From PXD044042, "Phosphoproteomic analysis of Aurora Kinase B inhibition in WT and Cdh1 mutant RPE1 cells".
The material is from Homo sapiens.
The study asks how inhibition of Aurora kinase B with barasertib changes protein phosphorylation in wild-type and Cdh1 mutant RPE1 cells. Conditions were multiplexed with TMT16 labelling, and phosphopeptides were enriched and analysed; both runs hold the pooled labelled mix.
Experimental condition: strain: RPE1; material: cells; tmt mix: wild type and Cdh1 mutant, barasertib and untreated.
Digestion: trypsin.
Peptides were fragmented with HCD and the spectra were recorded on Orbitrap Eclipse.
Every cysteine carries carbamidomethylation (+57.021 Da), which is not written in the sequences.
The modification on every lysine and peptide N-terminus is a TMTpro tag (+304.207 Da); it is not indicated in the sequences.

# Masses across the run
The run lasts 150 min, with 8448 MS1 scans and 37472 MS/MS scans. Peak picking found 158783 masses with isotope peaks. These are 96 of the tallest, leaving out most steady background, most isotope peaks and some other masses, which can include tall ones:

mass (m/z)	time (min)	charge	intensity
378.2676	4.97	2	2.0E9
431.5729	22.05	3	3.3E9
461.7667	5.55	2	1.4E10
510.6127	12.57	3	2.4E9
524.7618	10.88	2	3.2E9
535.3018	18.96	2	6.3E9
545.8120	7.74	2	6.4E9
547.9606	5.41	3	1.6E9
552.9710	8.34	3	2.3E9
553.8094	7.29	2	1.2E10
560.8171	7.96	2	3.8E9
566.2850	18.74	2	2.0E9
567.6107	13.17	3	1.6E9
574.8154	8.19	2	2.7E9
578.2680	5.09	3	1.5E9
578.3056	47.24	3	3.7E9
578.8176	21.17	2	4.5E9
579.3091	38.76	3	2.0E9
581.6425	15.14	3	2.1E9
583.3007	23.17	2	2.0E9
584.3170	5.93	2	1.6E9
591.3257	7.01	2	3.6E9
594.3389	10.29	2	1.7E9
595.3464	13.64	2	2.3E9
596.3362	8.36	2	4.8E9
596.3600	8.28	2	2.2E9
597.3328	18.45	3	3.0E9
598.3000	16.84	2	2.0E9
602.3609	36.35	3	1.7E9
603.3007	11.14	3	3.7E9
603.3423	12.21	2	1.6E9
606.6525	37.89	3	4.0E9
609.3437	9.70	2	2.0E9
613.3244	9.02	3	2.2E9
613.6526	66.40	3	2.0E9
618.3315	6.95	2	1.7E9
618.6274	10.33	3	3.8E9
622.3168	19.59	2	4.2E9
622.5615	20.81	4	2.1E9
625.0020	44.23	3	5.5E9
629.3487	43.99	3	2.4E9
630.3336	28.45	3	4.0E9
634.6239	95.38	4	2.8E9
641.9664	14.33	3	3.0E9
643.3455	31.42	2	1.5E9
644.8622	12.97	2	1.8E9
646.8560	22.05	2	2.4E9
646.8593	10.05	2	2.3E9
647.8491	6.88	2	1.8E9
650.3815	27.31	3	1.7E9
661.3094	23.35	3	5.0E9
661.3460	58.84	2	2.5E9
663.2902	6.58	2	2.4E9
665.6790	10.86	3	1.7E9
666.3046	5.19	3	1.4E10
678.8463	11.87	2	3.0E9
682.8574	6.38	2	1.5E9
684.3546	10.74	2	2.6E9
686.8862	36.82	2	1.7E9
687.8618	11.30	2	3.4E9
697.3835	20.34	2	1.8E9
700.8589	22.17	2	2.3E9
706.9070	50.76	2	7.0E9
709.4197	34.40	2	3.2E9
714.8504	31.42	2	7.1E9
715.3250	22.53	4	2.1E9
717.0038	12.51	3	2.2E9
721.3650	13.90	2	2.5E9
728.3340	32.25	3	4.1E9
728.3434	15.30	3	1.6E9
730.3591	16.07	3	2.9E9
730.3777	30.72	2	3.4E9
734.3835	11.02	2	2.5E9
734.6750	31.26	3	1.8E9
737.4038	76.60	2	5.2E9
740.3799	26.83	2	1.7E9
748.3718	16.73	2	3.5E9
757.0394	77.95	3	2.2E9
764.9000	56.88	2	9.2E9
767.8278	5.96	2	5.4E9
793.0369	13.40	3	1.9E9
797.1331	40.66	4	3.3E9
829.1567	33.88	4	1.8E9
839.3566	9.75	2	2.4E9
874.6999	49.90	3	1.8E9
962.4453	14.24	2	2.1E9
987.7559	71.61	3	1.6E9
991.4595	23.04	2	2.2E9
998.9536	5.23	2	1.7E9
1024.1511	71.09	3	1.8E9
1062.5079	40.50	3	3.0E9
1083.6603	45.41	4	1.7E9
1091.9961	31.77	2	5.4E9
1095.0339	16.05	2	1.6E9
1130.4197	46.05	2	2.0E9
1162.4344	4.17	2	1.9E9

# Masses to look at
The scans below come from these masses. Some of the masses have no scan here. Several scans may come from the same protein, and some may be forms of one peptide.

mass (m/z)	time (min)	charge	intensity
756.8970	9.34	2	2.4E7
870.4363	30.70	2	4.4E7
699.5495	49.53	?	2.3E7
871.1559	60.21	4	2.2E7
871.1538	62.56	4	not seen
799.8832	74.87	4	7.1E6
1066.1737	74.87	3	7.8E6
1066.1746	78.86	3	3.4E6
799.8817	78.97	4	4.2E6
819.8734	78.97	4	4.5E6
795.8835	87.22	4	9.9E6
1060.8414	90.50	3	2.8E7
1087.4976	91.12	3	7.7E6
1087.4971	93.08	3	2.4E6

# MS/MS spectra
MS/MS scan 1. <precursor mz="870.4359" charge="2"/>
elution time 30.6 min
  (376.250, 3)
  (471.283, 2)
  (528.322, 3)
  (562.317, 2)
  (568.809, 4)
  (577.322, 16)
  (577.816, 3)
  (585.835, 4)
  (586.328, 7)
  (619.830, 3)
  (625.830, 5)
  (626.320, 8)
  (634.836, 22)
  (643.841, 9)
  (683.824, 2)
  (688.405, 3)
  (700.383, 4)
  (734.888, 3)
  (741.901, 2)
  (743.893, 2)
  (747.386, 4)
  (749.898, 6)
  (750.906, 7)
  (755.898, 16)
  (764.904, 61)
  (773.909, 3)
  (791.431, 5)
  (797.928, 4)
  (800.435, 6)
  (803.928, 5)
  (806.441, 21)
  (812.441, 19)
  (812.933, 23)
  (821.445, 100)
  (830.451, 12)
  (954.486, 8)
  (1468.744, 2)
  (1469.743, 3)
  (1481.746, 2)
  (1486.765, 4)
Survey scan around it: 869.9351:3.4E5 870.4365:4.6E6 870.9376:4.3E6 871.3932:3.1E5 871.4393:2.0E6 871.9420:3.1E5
Interpretation: AS[+79.9663]SRPRPDDLEI (50%); or ASS[+79.9663]RPRPDDLEI (50%)
The site of the modification is ambiguous.
Peak assignments for the first candidate:
  (376.250, 3) b(1)
  (471.283, 2) b(6)-H3PO4 2+
  (528.322, 3) none
  (562.317, 2) none
  (568.809, 4) none
  (577.322, 16) b(8)-H3PO4 2+
  (577.816, 3) none
  (585.835, 4) none
  (586.328, 7) none
  (619.830, 3) none
  (625.830, 5) none
  (626.320, 8) none
  (634.836, 22) b(9)-H3PO4 2+
  (643.841, 9) none
  (683.824, 2) b(9) 2+
  (688.405, 3) b(4)-H3PO4
  (700.383, 4) none
  (734.888, 3) none
  (741.901, 2) none
  (743.893, 2) none
  (747.386, 4) none
  (749.898, 6) none
  (750.906, 7) none
  (755.898, 16) b(11)-H3PO4 2+
  (764.904, 61) none
  (773.909, 3) none
  (791.431, 5) none
  (797.928, 4) none
  (800.435, 6) none
  (803.928, 5) none
  (806.441, 21) none
  (812.441, 19) none
  (812.933, 23) none
  (821.445, 100) parent-H3PO4 2+
  (830.451, 12) none
  (954.486, 8) y(8)
  (1468.744, 2) none
  (1469.743, 3) none
  (1481.746, 2) none
  (1486.765, 4) none

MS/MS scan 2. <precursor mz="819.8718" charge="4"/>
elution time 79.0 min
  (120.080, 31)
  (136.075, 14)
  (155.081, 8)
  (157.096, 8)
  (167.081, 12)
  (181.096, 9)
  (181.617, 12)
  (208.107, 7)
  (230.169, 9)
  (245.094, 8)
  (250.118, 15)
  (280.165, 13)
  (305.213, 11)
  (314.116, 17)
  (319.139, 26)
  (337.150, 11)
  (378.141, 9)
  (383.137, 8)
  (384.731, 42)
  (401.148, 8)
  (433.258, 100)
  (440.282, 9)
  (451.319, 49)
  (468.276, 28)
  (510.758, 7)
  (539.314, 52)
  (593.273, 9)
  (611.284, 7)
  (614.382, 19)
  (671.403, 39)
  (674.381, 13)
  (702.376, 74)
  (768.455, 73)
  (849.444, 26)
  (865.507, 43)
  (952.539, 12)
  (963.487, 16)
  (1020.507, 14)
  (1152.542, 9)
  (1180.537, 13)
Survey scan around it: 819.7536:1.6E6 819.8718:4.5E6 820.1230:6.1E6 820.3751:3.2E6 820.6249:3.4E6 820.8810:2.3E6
Interpretation: YAYFNGCSS[+79.9663]PTAPLS[+79.9663]PM[+15.9949]SPPGYK (60%); or YAYFNGCS[+79.9663]S[+79.9663]PTAPLSPM[+15.9949]SPPGYK (10%); or YAYFNGCS[+79.9663]SPTAPLS[+79.9663]PM[+15.9949]SPPGYK (10%); or YAYFNGCSS[+79.9663]PT[+79.9663]APLSPM[+15.9949]SPPGYK (10%)
The site of the modification is ambiguous.
Peak assignments for the first candidate:
  (120.080, 31) immonium F
  (136.075, 14) immonium Y
  (155.081, 8) internal PG
  (157.096, 8) none
  (167.081, 12) none
  (181.096, 9) none
  (181.617, 12) none
  (208.107, 7) none
  (230.169, 9) none
  (245.094, 8) internal PM[+15.9949]
  (250.118, 15) none
  (280.165, 13) none
  (305.213, 11) whole tag
  (314.116, 17) none
  (319.139, 26) internal FNG
  (337.150, 11) none
  (378.141, 9) internal PLS[+79.9663]
  (383.137, 8) none
  (384.731, 42) y(4) 2+
  (401.148, 8) none
  (433.258, 100) y(5) 2+
  (440.282, 9) a(1)
  (451.319, 49) y(1)
  (468.276, 28) b(1)
  (510.758, 7) none
  (539.314, 52) b(2)
  (593.273, 9) none
  (611.284, 7) none
  (614.382, 19) y(2)
  (671.403, 39) y(3)
  (674.381, 13) a(3)
  (702.376, 74) b(3)
  (768.455, 73) y(4)
  (849.444, 26) b(4)
  (865.507, 43) y(5)
  (952.539, 12) y(6)
  (963.487, 16) b(5)
  (1020.507, 14) b(6)
  (1152.542, 9) a(7)
  (1180.537, 13) b(7)

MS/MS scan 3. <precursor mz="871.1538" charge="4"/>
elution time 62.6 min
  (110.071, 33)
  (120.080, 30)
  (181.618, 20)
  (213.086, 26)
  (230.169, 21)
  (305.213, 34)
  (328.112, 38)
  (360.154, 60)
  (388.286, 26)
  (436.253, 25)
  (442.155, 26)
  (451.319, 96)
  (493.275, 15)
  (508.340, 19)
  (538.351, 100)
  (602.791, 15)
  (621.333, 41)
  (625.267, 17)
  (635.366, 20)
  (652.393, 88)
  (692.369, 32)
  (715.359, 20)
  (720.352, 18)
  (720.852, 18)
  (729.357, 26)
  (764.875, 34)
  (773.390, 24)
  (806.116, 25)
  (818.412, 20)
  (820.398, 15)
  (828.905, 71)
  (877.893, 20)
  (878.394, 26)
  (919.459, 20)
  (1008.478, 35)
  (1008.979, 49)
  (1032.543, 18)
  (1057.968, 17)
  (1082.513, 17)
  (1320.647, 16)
Interpretation: MGQAGS[+79.9663]TISNSHAQPFDFPDDNQNSK (70%); or MGQAGST[+79.9663]ISNSHAQPFDFPDDNQNSK (15%); or MGQAGSTISNS[+79.9663]HAQPFDFPDDNQNSK (10%); or MGQAGSTIS[+79.9663]NSHAQPFDFPDDNQNSK (5%)
The site of the modification is ambiguous.
Peak assignments for the first candidate:
  (110.071, 33) immonium H
  (120.080, 30) immonium F
  (181.618, 20) none
  (213.086, 26) internal PD
  (230.169, 21) none
  (305.213, 34) whole tag
  (328.112, 38) internal PDD
  (360.154, 60) internal PFD
  (388.286, 26) none
  (436.253, 25) b(1)
  (442.155, 26) internal PDDN
  (451.319, 96) y(1)
  (493.275, 15) b(2)
  (508.340, 19) none
  (538.351, 100) y(2)
  (602.791, 15) y(8)-NH3 2+
  (621.333, 41) b(3)
  (625.267, 17) none
  (635.366, 20) y(3)-NH3
  (652.393, 88) y(3)
  (692.369, 32) b(4)
  (715.359, 20) none
  (720.352, 18) none
  (720.852, 18) none
  (729.357, 26) b(12)-H3PO4 2+
  (764.875, 34) b(13)-H3PO4 2+
  (773.390, 24) none
  (806.116, 25) none
  (818.412, 20) b(6)-H3PO4
  (820.398, 15) none
  (828.905, 71) b(14)-H3PO4 2+
  (877.893, 20) b(14) 2+
  (878.394, 26) b(14) 2+ isotope
  (919.459, 20) b(7)-H3PO4
  (1008.478, 35) b(17)-H3PO4 2+
  (1008.979, 49) b(17)-H3PO4 2+ isotope
  (1032.543, 18) b(8)-H3PO4
  (1057.968, 17) none
  (1082.513, 17) none
  (1320.647, 16) b(11)-H3PO4

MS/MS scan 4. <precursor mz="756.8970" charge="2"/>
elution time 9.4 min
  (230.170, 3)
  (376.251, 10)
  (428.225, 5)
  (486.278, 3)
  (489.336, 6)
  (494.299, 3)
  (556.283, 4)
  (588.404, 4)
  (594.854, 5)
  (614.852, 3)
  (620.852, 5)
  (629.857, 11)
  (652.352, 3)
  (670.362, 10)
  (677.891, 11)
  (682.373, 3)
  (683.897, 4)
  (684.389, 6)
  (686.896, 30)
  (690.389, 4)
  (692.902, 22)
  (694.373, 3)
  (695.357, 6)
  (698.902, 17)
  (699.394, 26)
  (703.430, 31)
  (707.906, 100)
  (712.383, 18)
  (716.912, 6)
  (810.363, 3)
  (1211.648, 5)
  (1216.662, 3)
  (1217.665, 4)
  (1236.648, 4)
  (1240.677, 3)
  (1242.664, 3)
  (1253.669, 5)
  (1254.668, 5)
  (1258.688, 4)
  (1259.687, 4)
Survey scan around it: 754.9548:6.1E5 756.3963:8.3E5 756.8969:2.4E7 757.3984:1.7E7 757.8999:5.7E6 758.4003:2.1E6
Interpretation: AIVDQRPSS[+79.9663]R (65%); or AIVDQRPS[+79.9663]SR (35%)
The site of the modification is ambiguous.
Peak assignments for the first candidate:
  (230.170, 3) none
  (376.251, 10) b(1)
  (428.225, 5) y(4)-H3PO4
  (486.278, 3) none
  (489.336, 6) b(2)
  (494.299, 3) b(6) 2+
  (556.283, 4) none
  (588.404, 4) b(3)
  (594.854, 5) none
  (614.852, 3) none
  (620.852, 5) b(9)-H3PO4 2+
  (629.857, 11) none
  (652.352, 3) none
  (670.362, 10) none
  (677.891, 11) none
  (682.373, 3) none
  (683.897, 4) none
  (684.389, 6) none
  (686.896, 30) none
  (690.389, 4) none
  (692.902, 22) none
  (694.373, 3) none
  (695.357, 6) none
  (698.902, 17) none
  (699.394, 26) none
  (703.430, 31) b(4)
  (707.906, 100) parent-H3PO4 2+
  (712.383, 18) y(6)-H3PO4
  (716.912, 6) none
  (810.363, 3) y(6)
  (1211.648, 5) none
  (1216.662, 3) none
  (1217.665, 4) none
  (1236.648, 4) none
  (1240.677, 3) none
  (1242.664, 3) none
  (1253.669, 5) none
  (1254.668, 5) none
  (1258.688, 4) none
  (1259.687, 4) none

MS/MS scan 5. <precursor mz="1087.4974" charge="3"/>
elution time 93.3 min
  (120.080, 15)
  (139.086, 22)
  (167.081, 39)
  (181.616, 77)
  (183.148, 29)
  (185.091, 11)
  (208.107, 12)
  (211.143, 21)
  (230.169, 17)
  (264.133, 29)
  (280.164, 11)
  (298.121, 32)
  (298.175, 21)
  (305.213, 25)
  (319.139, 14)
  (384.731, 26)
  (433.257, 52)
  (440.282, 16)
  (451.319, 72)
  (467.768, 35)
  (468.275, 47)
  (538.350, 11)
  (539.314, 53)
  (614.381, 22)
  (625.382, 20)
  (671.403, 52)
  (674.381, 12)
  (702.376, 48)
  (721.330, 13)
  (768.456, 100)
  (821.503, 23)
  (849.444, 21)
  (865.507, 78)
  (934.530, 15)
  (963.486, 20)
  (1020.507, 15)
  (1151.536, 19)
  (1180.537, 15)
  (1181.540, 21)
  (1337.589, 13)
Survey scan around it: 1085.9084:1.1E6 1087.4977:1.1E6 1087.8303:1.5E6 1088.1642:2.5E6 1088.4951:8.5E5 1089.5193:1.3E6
Interpretation: YAYFNGCSSPTAPLS[+79.9663]PMS[+79.9663]PPGYK (50%); or YAYFNGCSS[+79.9663]PTAPLSPMS[+79.9663]PPGYK (35%); or YAYFNGCSSPT[+79.9663]APLSPMS[+79.9663]PPGYK (5%)
The site of the modification is ambiguous.
Peak assignments for the first candidate:
  (120.080, 15) immonium F
  (139.086, 22) none
  (167.081, 39) internal SP-H2O
  (181.616, 77) none
  (183.148, 29) internal PL-CO
  (185.091, 11) internal SP
  (208.107, 12) none
  (211.143, 21) internal PL
  (230.169, 17) none
  (264.133, 29) none
  (280.164, 11) none
  (298.121, 32) none
  (298.175, 21) none
  (305.213, 25) whole tag
  (319.139, 14) internal FNG
  (384.731, 26) y(4) 2+
  (433.257, 52) y(5) 2+
  (440.282, 16) a(1)
  (451.319, 72) y(1)
  (467.768, 35) y(6)-H3PO4 2+
  (468.275, 47) b(1)
  (538.350, 11) none
  (539.314, 53) b(2)
  (614.381, 22) y(2)
  (625.382, 20) none
  (671.403, 52) y(3)
  (674.381, 12) a(3)
  (702.376, 48) b(3)
  (721.330, 13) none
  (768.456, 100) y(4)
  (821.503, 23) none
  (849.444, 21) b(4)
  (865.507, 78) y(5)
  (934.530, 15) y(6)-H3PO4
  (963.486, 20) b(5)
  (1020.507, 15) b(6)
  (1151.536, 19) none
  (1180.537, 15) b(7)
  (1181.540, 21) b(7) isotope
  (1337.589, 13) none

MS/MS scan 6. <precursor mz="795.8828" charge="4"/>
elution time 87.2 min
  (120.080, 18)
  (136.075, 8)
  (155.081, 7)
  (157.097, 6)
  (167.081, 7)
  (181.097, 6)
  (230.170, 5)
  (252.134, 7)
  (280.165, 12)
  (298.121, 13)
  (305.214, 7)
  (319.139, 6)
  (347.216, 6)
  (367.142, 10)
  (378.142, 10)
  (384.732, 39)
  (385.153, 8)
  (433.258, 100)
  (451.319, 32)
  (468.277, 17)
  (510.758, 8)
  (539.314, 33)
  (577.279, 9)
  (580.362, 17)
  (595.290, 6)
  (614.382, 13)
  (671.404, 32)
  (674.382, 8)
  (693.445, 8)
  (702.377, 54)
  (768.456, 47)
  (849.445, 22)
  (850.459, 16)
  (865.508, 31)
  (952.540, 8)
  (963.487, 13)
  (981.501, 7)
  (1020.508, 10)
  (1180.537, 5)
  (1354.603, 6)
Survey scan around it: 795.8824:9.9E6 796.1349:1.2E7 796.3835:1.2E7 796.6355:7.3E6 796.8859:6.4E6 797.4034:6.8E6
Interpretation: YAYFNGCSSPTAPLS[+79.9663]PMSPPGYK (80%); or YAYFNGCSSPT[+79.9663]APLSPMSPPGYK (10%); or YAYFNGCSS[+79.9663]PTAPLSPMSPPGYK (10%)
The site of the modification is ambiguous.
Peak assignments for the first candidate:
  (120.080, 18) immonium F
  (136.075, 8) immonium Y
  (155.081, 7) internal PG
  (157.097, 6) none
  (167.081, 7) none
  (181.097, 6) none
  (230.170, 5) none
  (252.134, 7) internal PPG
  (280.165, 12) none
  (298.121, 13) none
  (305.214, 7) whole tag
  (319.139, 6) internal FNG
  (347.216, 6) none
  (367.142, 10) none
  (378.142, 10) internal PLS[+79.9663]
  (384.732, 39) y(4) 2+
  (385.153, 8) none
  (433.258, 100) y(5) 2+
  (451.319, 32) y(1)
  (468.277, 17) b(1)
  (510.758, 8) none
  (539.314, 33) b(2)
  (577.279, 9) none
  (580.362, 17) none
  (595.290, 6) none
  (614.382, 13) y(2)
  (671.404, 32) y(3)
  (674.382, 8) a(3)
  (693.445, 8) none
  (702.377, 54) b(3)
  (768.456, 47) y(4)
  (849.445, 22) b(4)
  (850.459, 16) none
  (865.508, 31) y(5)
  (952.540, 8) y(6)
  (963.487, 13) b(5)
  (981.501, 7) none
  (1020.508, 10) b(6)
  (1180.537, 5) b(7)
  (1354.603, 6) b(9)

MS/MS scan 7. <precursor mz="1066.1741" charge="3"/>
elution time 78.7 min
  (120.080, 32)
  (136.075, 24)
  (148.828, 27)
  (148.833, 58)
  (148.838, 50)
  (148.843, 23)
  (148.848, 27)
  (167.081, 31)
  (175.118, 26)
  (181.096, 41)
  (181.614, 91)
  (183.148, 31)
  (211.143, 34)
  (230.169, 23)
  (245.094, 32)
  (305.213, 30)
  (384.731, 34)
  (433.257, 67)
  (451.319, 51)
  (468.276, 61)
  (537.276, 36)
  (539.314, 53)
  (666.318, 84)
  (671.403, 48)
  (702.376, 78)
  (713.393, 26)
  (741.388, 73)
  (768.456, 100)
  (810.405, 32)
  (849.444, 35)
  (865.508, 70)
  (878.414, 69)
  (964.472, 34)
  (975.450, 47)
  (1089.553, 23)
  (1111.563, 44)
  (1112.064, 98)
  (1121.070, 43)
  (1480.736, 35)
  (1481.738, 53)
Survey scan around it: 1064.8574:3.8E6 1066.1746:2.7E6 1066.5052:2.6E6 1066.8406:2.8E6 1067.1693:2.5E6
Interpretation: YAYFNGCSSPTAPLS[+79.9663]PM[+15.9949]SPPGYK (30%); or YAYFNGCSS[+79.9663]PTAPLSPM[+15.9949]SPPGYK (25%); or YAYFNGCSSPTAPLSPM[+15.9949]S[+79.9663]PPGYK (20%); or YAYFNGCS[+79.9663]SPTAPLSPM[+15.9949]SPPGYK (5%)
The site of the modification is ambiguous.
Peak assignments for the first candidate:
  (120.080, 32) immonium F
  (136.075, 24) immonium Y
  (148.828, 27) none
  (148.833, 58) none
  (148.838, 50) none
  (148.843, 23) none
  (148.848, 27) none
  (167.081, 31) none
  (175.118, 26) none
  (181.096, 41) none
  (181.614, 91) none
  (183.148, 31) none
  (211.143, 34) none
  (230.169, 23) none
  (245.094, 32) none
  (305.213, 30) whole tag
  (384.731, 34) y(4) 2+
  (433.257, 67) y(5) 2+
  (451.319, 51) y(1)
  (468.276, 61) b(1)
  (537.276, 36) none
  (539.314, 53) b(2)
  (666.318, 84) none
  (671.403, 48) y(3)
  (702.376, 78) b(3)
  (713.393, 26) none
  (741.388, 73) none
  (768.456, 100) y(4)
  (810.405, 32) none
  (849.444, 35) b(4)
  (865.508, 70) y(5)
  (878.414, 69) none
  (964.472, 34) none
  (975.450, 47) none
  (1089.553, 23) none
  (1111.563, 44) none
  (1112.064, 98) none
  (1121.070, 43) none
  (1480.736, 35) none
  (1481.738, 53) none

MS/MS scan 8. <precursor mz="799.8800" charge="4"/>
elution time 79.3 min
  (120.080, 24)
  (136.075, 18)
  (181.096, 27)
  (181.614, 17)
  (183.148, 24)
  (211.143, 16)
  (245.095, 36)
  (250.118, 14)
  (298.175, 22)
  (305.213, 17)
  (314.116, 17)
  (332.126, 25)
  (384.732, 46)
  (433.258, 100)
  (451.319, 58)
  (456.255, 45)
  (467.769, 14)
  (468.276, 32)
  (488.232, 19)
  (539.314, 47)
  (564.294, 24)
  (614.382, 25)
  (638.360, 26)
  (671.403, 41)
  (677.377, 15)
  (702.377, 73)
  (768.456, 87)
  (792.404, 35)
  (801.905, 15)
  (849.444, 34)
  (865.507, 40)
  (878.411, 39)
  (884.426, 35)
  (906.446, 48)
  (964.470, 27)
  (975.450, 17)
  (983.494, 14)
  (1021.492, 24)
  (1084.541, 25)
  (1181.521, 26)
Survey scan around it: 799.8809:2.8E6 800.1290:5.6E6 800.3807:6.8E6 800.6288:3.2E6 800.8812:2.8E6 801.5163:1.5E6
Interpretation: YAYFNGCSSPTAPLSPM[+15.9949]S[+79.9663]PPGYK (45%); or YAYFNGCSS[+79.9663]PTAPLSPM[+15.9949]SPPGYK (20%); or YAYFNGCSSPTAPLS[+79.9663]PM[+15.9949]SPPGYK (15%); or YAYFNGCS[+79.9663]SPTAPLSPM[+15.9949]SPPGYK (5%)
The site of the modification is ambiguous.
Peak assignments for the first candidate:
  (120.080, 24) immonium F
  (136.075, 18) immonium Y
  (181.096, 27) none
  (181.614, 17) none
  (183.148, 24) internal PL-CO
  (211.143, 16) internal PL
  (245.095, 36) internal PM[+15.9949]
  (250.118, 14) none
  (298.175, 22) internal PLS
  (305.213, 17) whole tag
  (314.116, 17) internal SPM[+15.9949]-H2O
  (332.126, 25) internal SPM[+15.9949]
  (384.732, 46) y(4) 2+
  (433.258, 100) y(5) 2+
  (451.319, 58) y(1)
  (456.255, 45) none
  (467.769, 14) y(6)-H3PO4 2+
  (468.276, 32) b(1)
  (488.232, 19) none
  (539.314, 47) b(2)
  (564.294, 24) none
  (614.382, 25) y(2)
  (638.360, 26) none
  (671.403, 41) y(3)
  (677.377, 15) none
  (702.377, 73) b(3)
  (768.456, 87) y(4)
  (792.404, 35) none
  (801.905, 15) none
  (849.444, 34) b(4)
  (865.507, 40) y(5)
  (878.411, 39) none
  (884.426, 35) none
  (906.446, 48) none
  (964.470, 27) none
  (975.450, 17) none
  (983.494, 14) none
  (1021.492, 24) none
  (1084.541, 25) none
  (1181.521, 26) none

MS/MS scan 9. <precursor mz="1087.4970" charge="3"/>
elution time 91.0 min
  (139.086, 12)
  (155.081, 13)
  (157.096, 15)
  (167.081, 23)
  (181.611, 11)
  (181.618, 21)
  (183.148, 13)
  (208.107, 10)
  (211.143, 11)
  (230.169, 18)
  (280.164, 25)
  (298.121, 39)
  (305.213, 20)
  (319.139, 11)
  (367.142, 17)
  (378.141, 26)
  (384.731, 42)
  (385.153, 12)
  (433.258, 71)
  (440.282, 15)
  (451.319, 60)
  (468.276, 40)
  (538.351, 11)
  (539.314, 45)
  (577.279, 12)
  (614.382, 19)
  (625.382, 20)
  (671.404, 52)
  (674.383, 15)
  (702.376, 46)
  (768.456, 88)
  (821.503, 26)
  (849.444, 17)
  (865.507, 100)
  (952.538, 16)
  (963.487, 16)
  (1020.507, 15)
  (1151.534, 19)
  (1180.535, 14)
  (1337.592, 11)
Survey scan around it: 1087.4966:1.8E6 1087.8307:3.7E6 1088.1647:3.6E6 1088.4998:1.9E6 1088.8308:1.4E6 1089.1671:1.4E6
Interpretation: YAYFNGCSS[+79.9663]PTAPLS[+79.9663]PMSPPGYK (60%); or YAYFNGCSSPT[+79.9663]APLS[+79.9663]PMSPPGYK (10%); or YAYFNGCS[+79.9663]SPTAPLS[+79.9663]PMSPPGYK (10%); or YAYFNGCS[+79.9663]S[+79.9663]PTAPLSPMSPPGYK (10%)
The site of the modification is ambiguous.
Peak assignments for the first candidate:
  (139.086, 12) none
  (155.081, 13) internal PG
  (157.096, 15) none
  (167.081, 23) none
  (181.611, 11) none
  (181.618, 21) none
  (183.148, 13) internal PL-CO
  (208.107, 10) none
  (211.143, 11) internal PL
  (230.169, 18) none
  (280.164, 25) none
  (298.121, 39) none
  (305.213, 20) whole tag
  (319.139, 11) internal FNG
  (367.142, 17) none
  (378.141, 26) internal PLS[+79.9663]
  (384.731, 42) y(4) 2+
  (385.153, 12) none
  (433.258, 71) y(5) 2+
  (440.282, 15) a(1)
  (451.319, 60) y(1)
  (468.276, 40) b(1)
  (538.351, 11) none
  (539.314, 45) b(2)
  (577.279, 12) none
  (614.382, 19) y(2)
  (625.382, 20) none
  (671.404, 52) y(3)
  (674.383, 15) a(3)
  (702.376, 46) b(3)
  (768.456, 88) y(4)
  (821.503, 26) none
  (849.444, 17) b(4)
  (865.507, 100) y(5)
  (952.538, 16) y(6)
  (963.487, 16) b(5)
  (1020.507, 15) b(6)
  (1151.534, 19) none
  (1180.535, 14) b(7)
  (1337.592, 11) none

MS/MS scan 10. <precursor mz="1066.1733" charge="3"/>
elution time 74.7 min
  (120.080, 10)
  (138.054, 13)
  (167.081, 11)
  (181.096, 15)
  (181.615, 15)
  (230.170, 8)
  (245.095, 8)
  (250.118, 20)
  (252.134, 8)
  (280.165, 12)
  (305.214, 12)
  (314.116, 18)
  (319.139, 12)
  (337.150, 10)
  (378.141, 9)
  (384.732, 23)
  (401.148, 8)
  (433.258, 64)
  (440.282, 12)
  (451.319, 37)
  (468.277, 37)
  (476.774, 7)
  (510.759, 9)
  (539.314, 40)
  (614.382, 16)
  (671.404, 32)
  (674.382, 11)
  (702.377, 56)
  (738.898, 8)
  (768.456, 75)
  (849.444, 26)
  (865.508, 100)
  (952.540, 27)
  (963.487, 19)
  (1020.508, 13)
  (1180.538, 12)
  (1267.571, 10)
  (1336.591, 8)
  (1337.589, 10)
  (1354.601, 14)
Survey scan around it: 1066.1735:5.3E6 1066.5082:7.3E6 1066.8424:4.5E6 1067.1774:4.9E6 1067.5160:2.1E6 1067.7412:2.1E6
Interpretation: YAYFNGCSSPTAPLS[+79.9663]PM[+15.9949]SPPGYK (85%); or YAYFNGCSSPT[+79.9663]APLSPM[+15.9949]SPPGYK (5%)
The site of the modification is ambiguous.
Peak assignments for the first candidate:
  (120.080, 10) immonium F
  (138.054, 13) none
  (167.081, 11) none
  (181.096, 15) none
  (181.615, 15) none
  (230.170, 8) none
  (245.095, 8) internal PM[+15.9949]
  (250.118, 20) none
  (252.134, 8) internal PPG
  (280.165, 12) none
  (305.214, 12) whole tag
  (314.116, 18) none
  (319.139, 12) internal FNG
  (337.150, 10) none
  (378.141, 9) internal PLS[+79.9663]
  (384.732, 23) y(4) 2+
  (401.148, 8) none
  (433.258, 64) y(5) 2+
  (440.282, 12) a(1)
  (451.319, 37) y(1)
  (468.277, 37) b(1)
  (476.774, 7) y(6) 2+
  (510.759, 9) none
  (539.314, 40) b(2)
  (614.382, 16) y(2)
  (671.404, 32) y(3)
  (674.382, 11) a(3)
  (702.377, 56) b(3)
  (738.898, 8) none
  (768.456, 75) y(4)
  (849.444, 26) b(4)
  (865.508, 100) y(5)
  (952.540, 27) y(6)
  (963.487, 19) b(5)
  (1020.508, 13) b(6)
  (1180.538, 12) b(7)
  (1267.571, 10) b(8)
  (1336.591, 8) b(9)-H2O
  (1337.589, 10) b(9)-H2O isotope
  (1354.601, 14) b(9)

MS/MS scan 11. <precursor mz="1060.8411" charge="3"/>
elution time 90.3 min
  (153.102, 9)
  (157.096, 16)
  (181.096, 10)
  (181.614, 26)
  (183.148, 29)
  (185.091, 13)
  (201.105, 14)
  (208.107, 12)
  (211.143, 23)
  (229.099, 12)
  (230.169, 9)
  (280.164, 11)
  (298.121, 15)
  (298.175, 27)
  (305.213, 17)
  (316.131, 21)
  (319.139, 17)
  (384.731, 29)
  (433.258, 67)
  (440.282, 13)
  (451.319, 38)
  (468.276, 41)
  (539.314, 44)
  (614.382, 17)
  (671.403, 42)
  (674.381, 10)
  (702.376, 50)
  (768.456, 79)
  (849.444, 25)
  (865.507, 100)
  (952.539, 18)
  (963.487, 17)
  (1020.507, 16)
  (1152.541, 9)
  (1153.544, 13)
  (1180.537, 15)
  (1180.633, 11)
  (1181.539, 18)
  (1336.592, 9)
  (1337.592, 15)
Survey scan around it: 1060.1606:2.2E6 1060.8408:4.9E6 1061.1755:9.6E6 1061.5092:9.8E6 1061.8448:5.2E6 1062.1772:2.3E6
Interpretation: YAYFNGCSSPTAPLS[+79.9663]PMSPPGYK (45%); or YAYFNGCSS[+79.9663]PTAPLSPMSPPGYK (40%); or YAYFNGCS[+79.9663]SPTAPLSPMSPPGYK (5%)
The site of the modification is ambiguous.
Peak assignments for the first candidate:
  (153.102, 9) none
  (157.096, 16) internal SP-CO
  (181.096, 10) none
  (181.614, 26) none
  (183.148, 29) internal PL-CO
  (185.091, 13) internal SP
  (201.105, 14) internal PM-CO
  (208.107, 12) none
  (211.143, 23) internal PL
  (229.099, 12) internal PM
  (230.169, 9) none
  (280.164, 11) none
  (298.121, 15) internal PMS-H2O
  (298.175, 27) none
  (305.213, 17) whole tag
  (316.131, 21) internal PMS
  (319.139, 17) internal FNG
  (384.731, 29) y(4) 2+
  (433.258, 67) y(5) 2+
  (440.282, 13) a(1)
  (451.319, 38) y(1)
  (468.276, 41) b(1)
  (539.314, 44) b(2)
  (614.382, 17) y(2)
  (671.403, 42) y(3)
  (674.381, 10) a(3)
  (702.376, 50) b(3)
  (768.456, 79) y(4)
  (849.444, 25) b(4)
  (865.507, 100) y(5)
  (952.539, 18) y(6)
  (963.487, 17) b(5)
  (1020.507, 16) b(6)
  (1152.541, 9) a(7)
  (1153.544, 13) none
  (1180.537, 15) b(7)
  (1180.633, 11) y(8)
  (1181.539, 18) b(7) isotope
  (1336.592, 9) b(9)-H2O
  (1337.592, 15) none

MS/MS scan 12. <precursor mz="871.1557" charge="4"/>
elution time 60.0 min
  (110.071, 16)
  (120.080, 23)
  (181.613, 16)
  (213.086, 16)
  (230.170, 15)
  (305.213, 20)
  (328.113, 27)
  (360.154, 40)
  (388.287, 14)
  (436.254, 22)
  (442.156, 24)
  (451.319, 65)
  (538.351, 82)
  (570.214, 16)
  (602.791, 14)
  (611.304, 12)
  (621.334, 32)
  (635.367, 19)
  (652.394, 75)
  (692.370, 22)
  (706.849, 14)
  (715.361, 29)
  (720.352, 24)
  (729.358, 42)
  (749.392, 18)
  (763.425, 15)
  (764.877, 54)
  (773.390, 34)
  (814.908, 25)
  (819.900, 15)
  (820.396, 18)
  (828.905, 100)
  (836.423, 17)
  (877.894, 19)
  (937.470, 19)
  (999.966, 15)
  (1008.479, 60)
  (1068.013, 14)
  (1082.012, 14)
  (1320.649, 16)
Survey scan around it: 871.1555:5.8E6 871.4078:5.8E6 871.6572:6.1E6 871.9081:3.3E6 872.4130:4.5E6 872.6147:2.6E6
Interpretation: MGQAGSTISNS[+79.9663]HAQPFDFPDDNQNSK (50%); or MGQAGSTIS[+79.9663]NSHAQPFDFPDDNQNSK (45%)
The site of the modification is ambiguous.
Peak assignments for the first candidate:
  (110.071, 16) immonium H
  (120.080, 23) immonium F
  (181.613, 16) none
  (213.086, 16) internal PD
  (230.170, 15) none
  (305.213, 20) whole tag
  (328.113, 27) internal PDD
  (360.154, 40) internal PFD
  (388.287, 14) none
  (436.254, 22) b(1)
  (442.156, 24) internal PDDN
  (451.319, 65) y(1)
  (538.351, 82) y(2)
  (570.214, 16) internal PDDNQ
  (602.791, 14) y(8)-NH3 2+
  (611.304, 12) y(8) 2+
  (621.334, 32) b(3)
  (635.367, 19) y(3)-NH3
  (652.394, 75) y(3)
  (692.370, 22) b(4)
  (706.849, 14) none
  (715.361, 29) none
  (720.352, 24) none
  (729.358, 42) b(12)-H3PO4 2+
  (749.392, 18) b(5)
  (763.425, 15) y(4)-NH3
  (764.877, 54) b(13)-H3PO4 2+
  (773.390, 34) none
  (814.908, 25) none
  (819.900, 15) none
  (820.396, 18) none
  (828.905, 100) b(14)-H3PO4 2+
  (836.423, 17) b(6)
  (877.894, 19) b(14) 2+
  (937.470, 19) b(7)
  (999.966, 15) none
  (1008.479, 60) b(17)-H3PO4 2+
  (1068.013, 14) none
  (1082.012, 14) b(18)-H3PO4 2+
  (1320.649, 16) b(11)-H3PO4

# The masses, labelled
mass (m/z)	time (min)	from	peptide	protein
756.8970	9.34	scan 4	AIVDQRPSS[+79.9663]R (site uncertain)	GJA1
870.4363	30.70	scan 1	AS[+79.9663]SRPRPDDLEI (site uncertain)	GJA1
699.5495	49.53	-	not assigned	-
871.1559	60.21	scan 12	MGQAGSTISNS[+79.9663]HAQPFDFPDDNQNSK (site uncertain)	GJA1
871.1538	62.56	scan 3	MGQAGS[+79.9663]TISNSHAQPFDFPDDNQNSK (site uncertain)	GJA1
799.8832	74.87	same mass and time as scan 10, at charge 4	YAYFNGCSSPTAPLS[+79.9663]PM[+15.9949]SPPGYK (site uncertain)	GJA1
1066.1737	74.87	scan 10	YAYFNGCSSPTAPLS[+79.9663]PM[+15.9949]SPPGYK (site uncertain)	GJA1
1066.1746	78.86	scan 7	YAYFNGCSSPTAPLS[+79.9663]PM[+15.9949]SPPGYK (site uncertain)	GJA1
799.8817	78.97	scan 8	YAYFNGCSSPTAPLSPM[+15.9949]S[+79.9663]PPGYK (site uncertain)	GJA1
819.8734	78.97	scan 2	YAYFNGCSS[+79.9663]PTAPLS[+79.9663]PM[+15.9949]SPPGYK (site uncertain)	GJA1
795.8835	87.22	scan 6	YAYFNGCSSPTAPLS[+79.9663]PMSPPGYK (site uncertain)	GJA1
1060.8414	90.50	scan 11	YAYFNGCSSPTAPLS[+79.9663]PMSPPGYK (site uncertain)	GJA1
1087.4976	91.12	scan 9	YAYFNGCSS[+79.9663]PTAPLS[+79.9663]PMSPPGYK (site uncertain)	GJA1
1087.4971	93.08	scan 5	YAYFNGCSSPTAPLS[+79.9663]PMS[+79.9663]PPGYK (site uncertain)	GJA1

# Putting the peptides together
- Scans 1, 2, 3, 4, 5, 6, 7, 8, 9, 10, 11 and 12: 4 peptides of Gap junction alpha-1 protein (GJA1, P17302). These scans cover residues 265-287, 320-345, 357-366 and 371-382 of its 382 residues.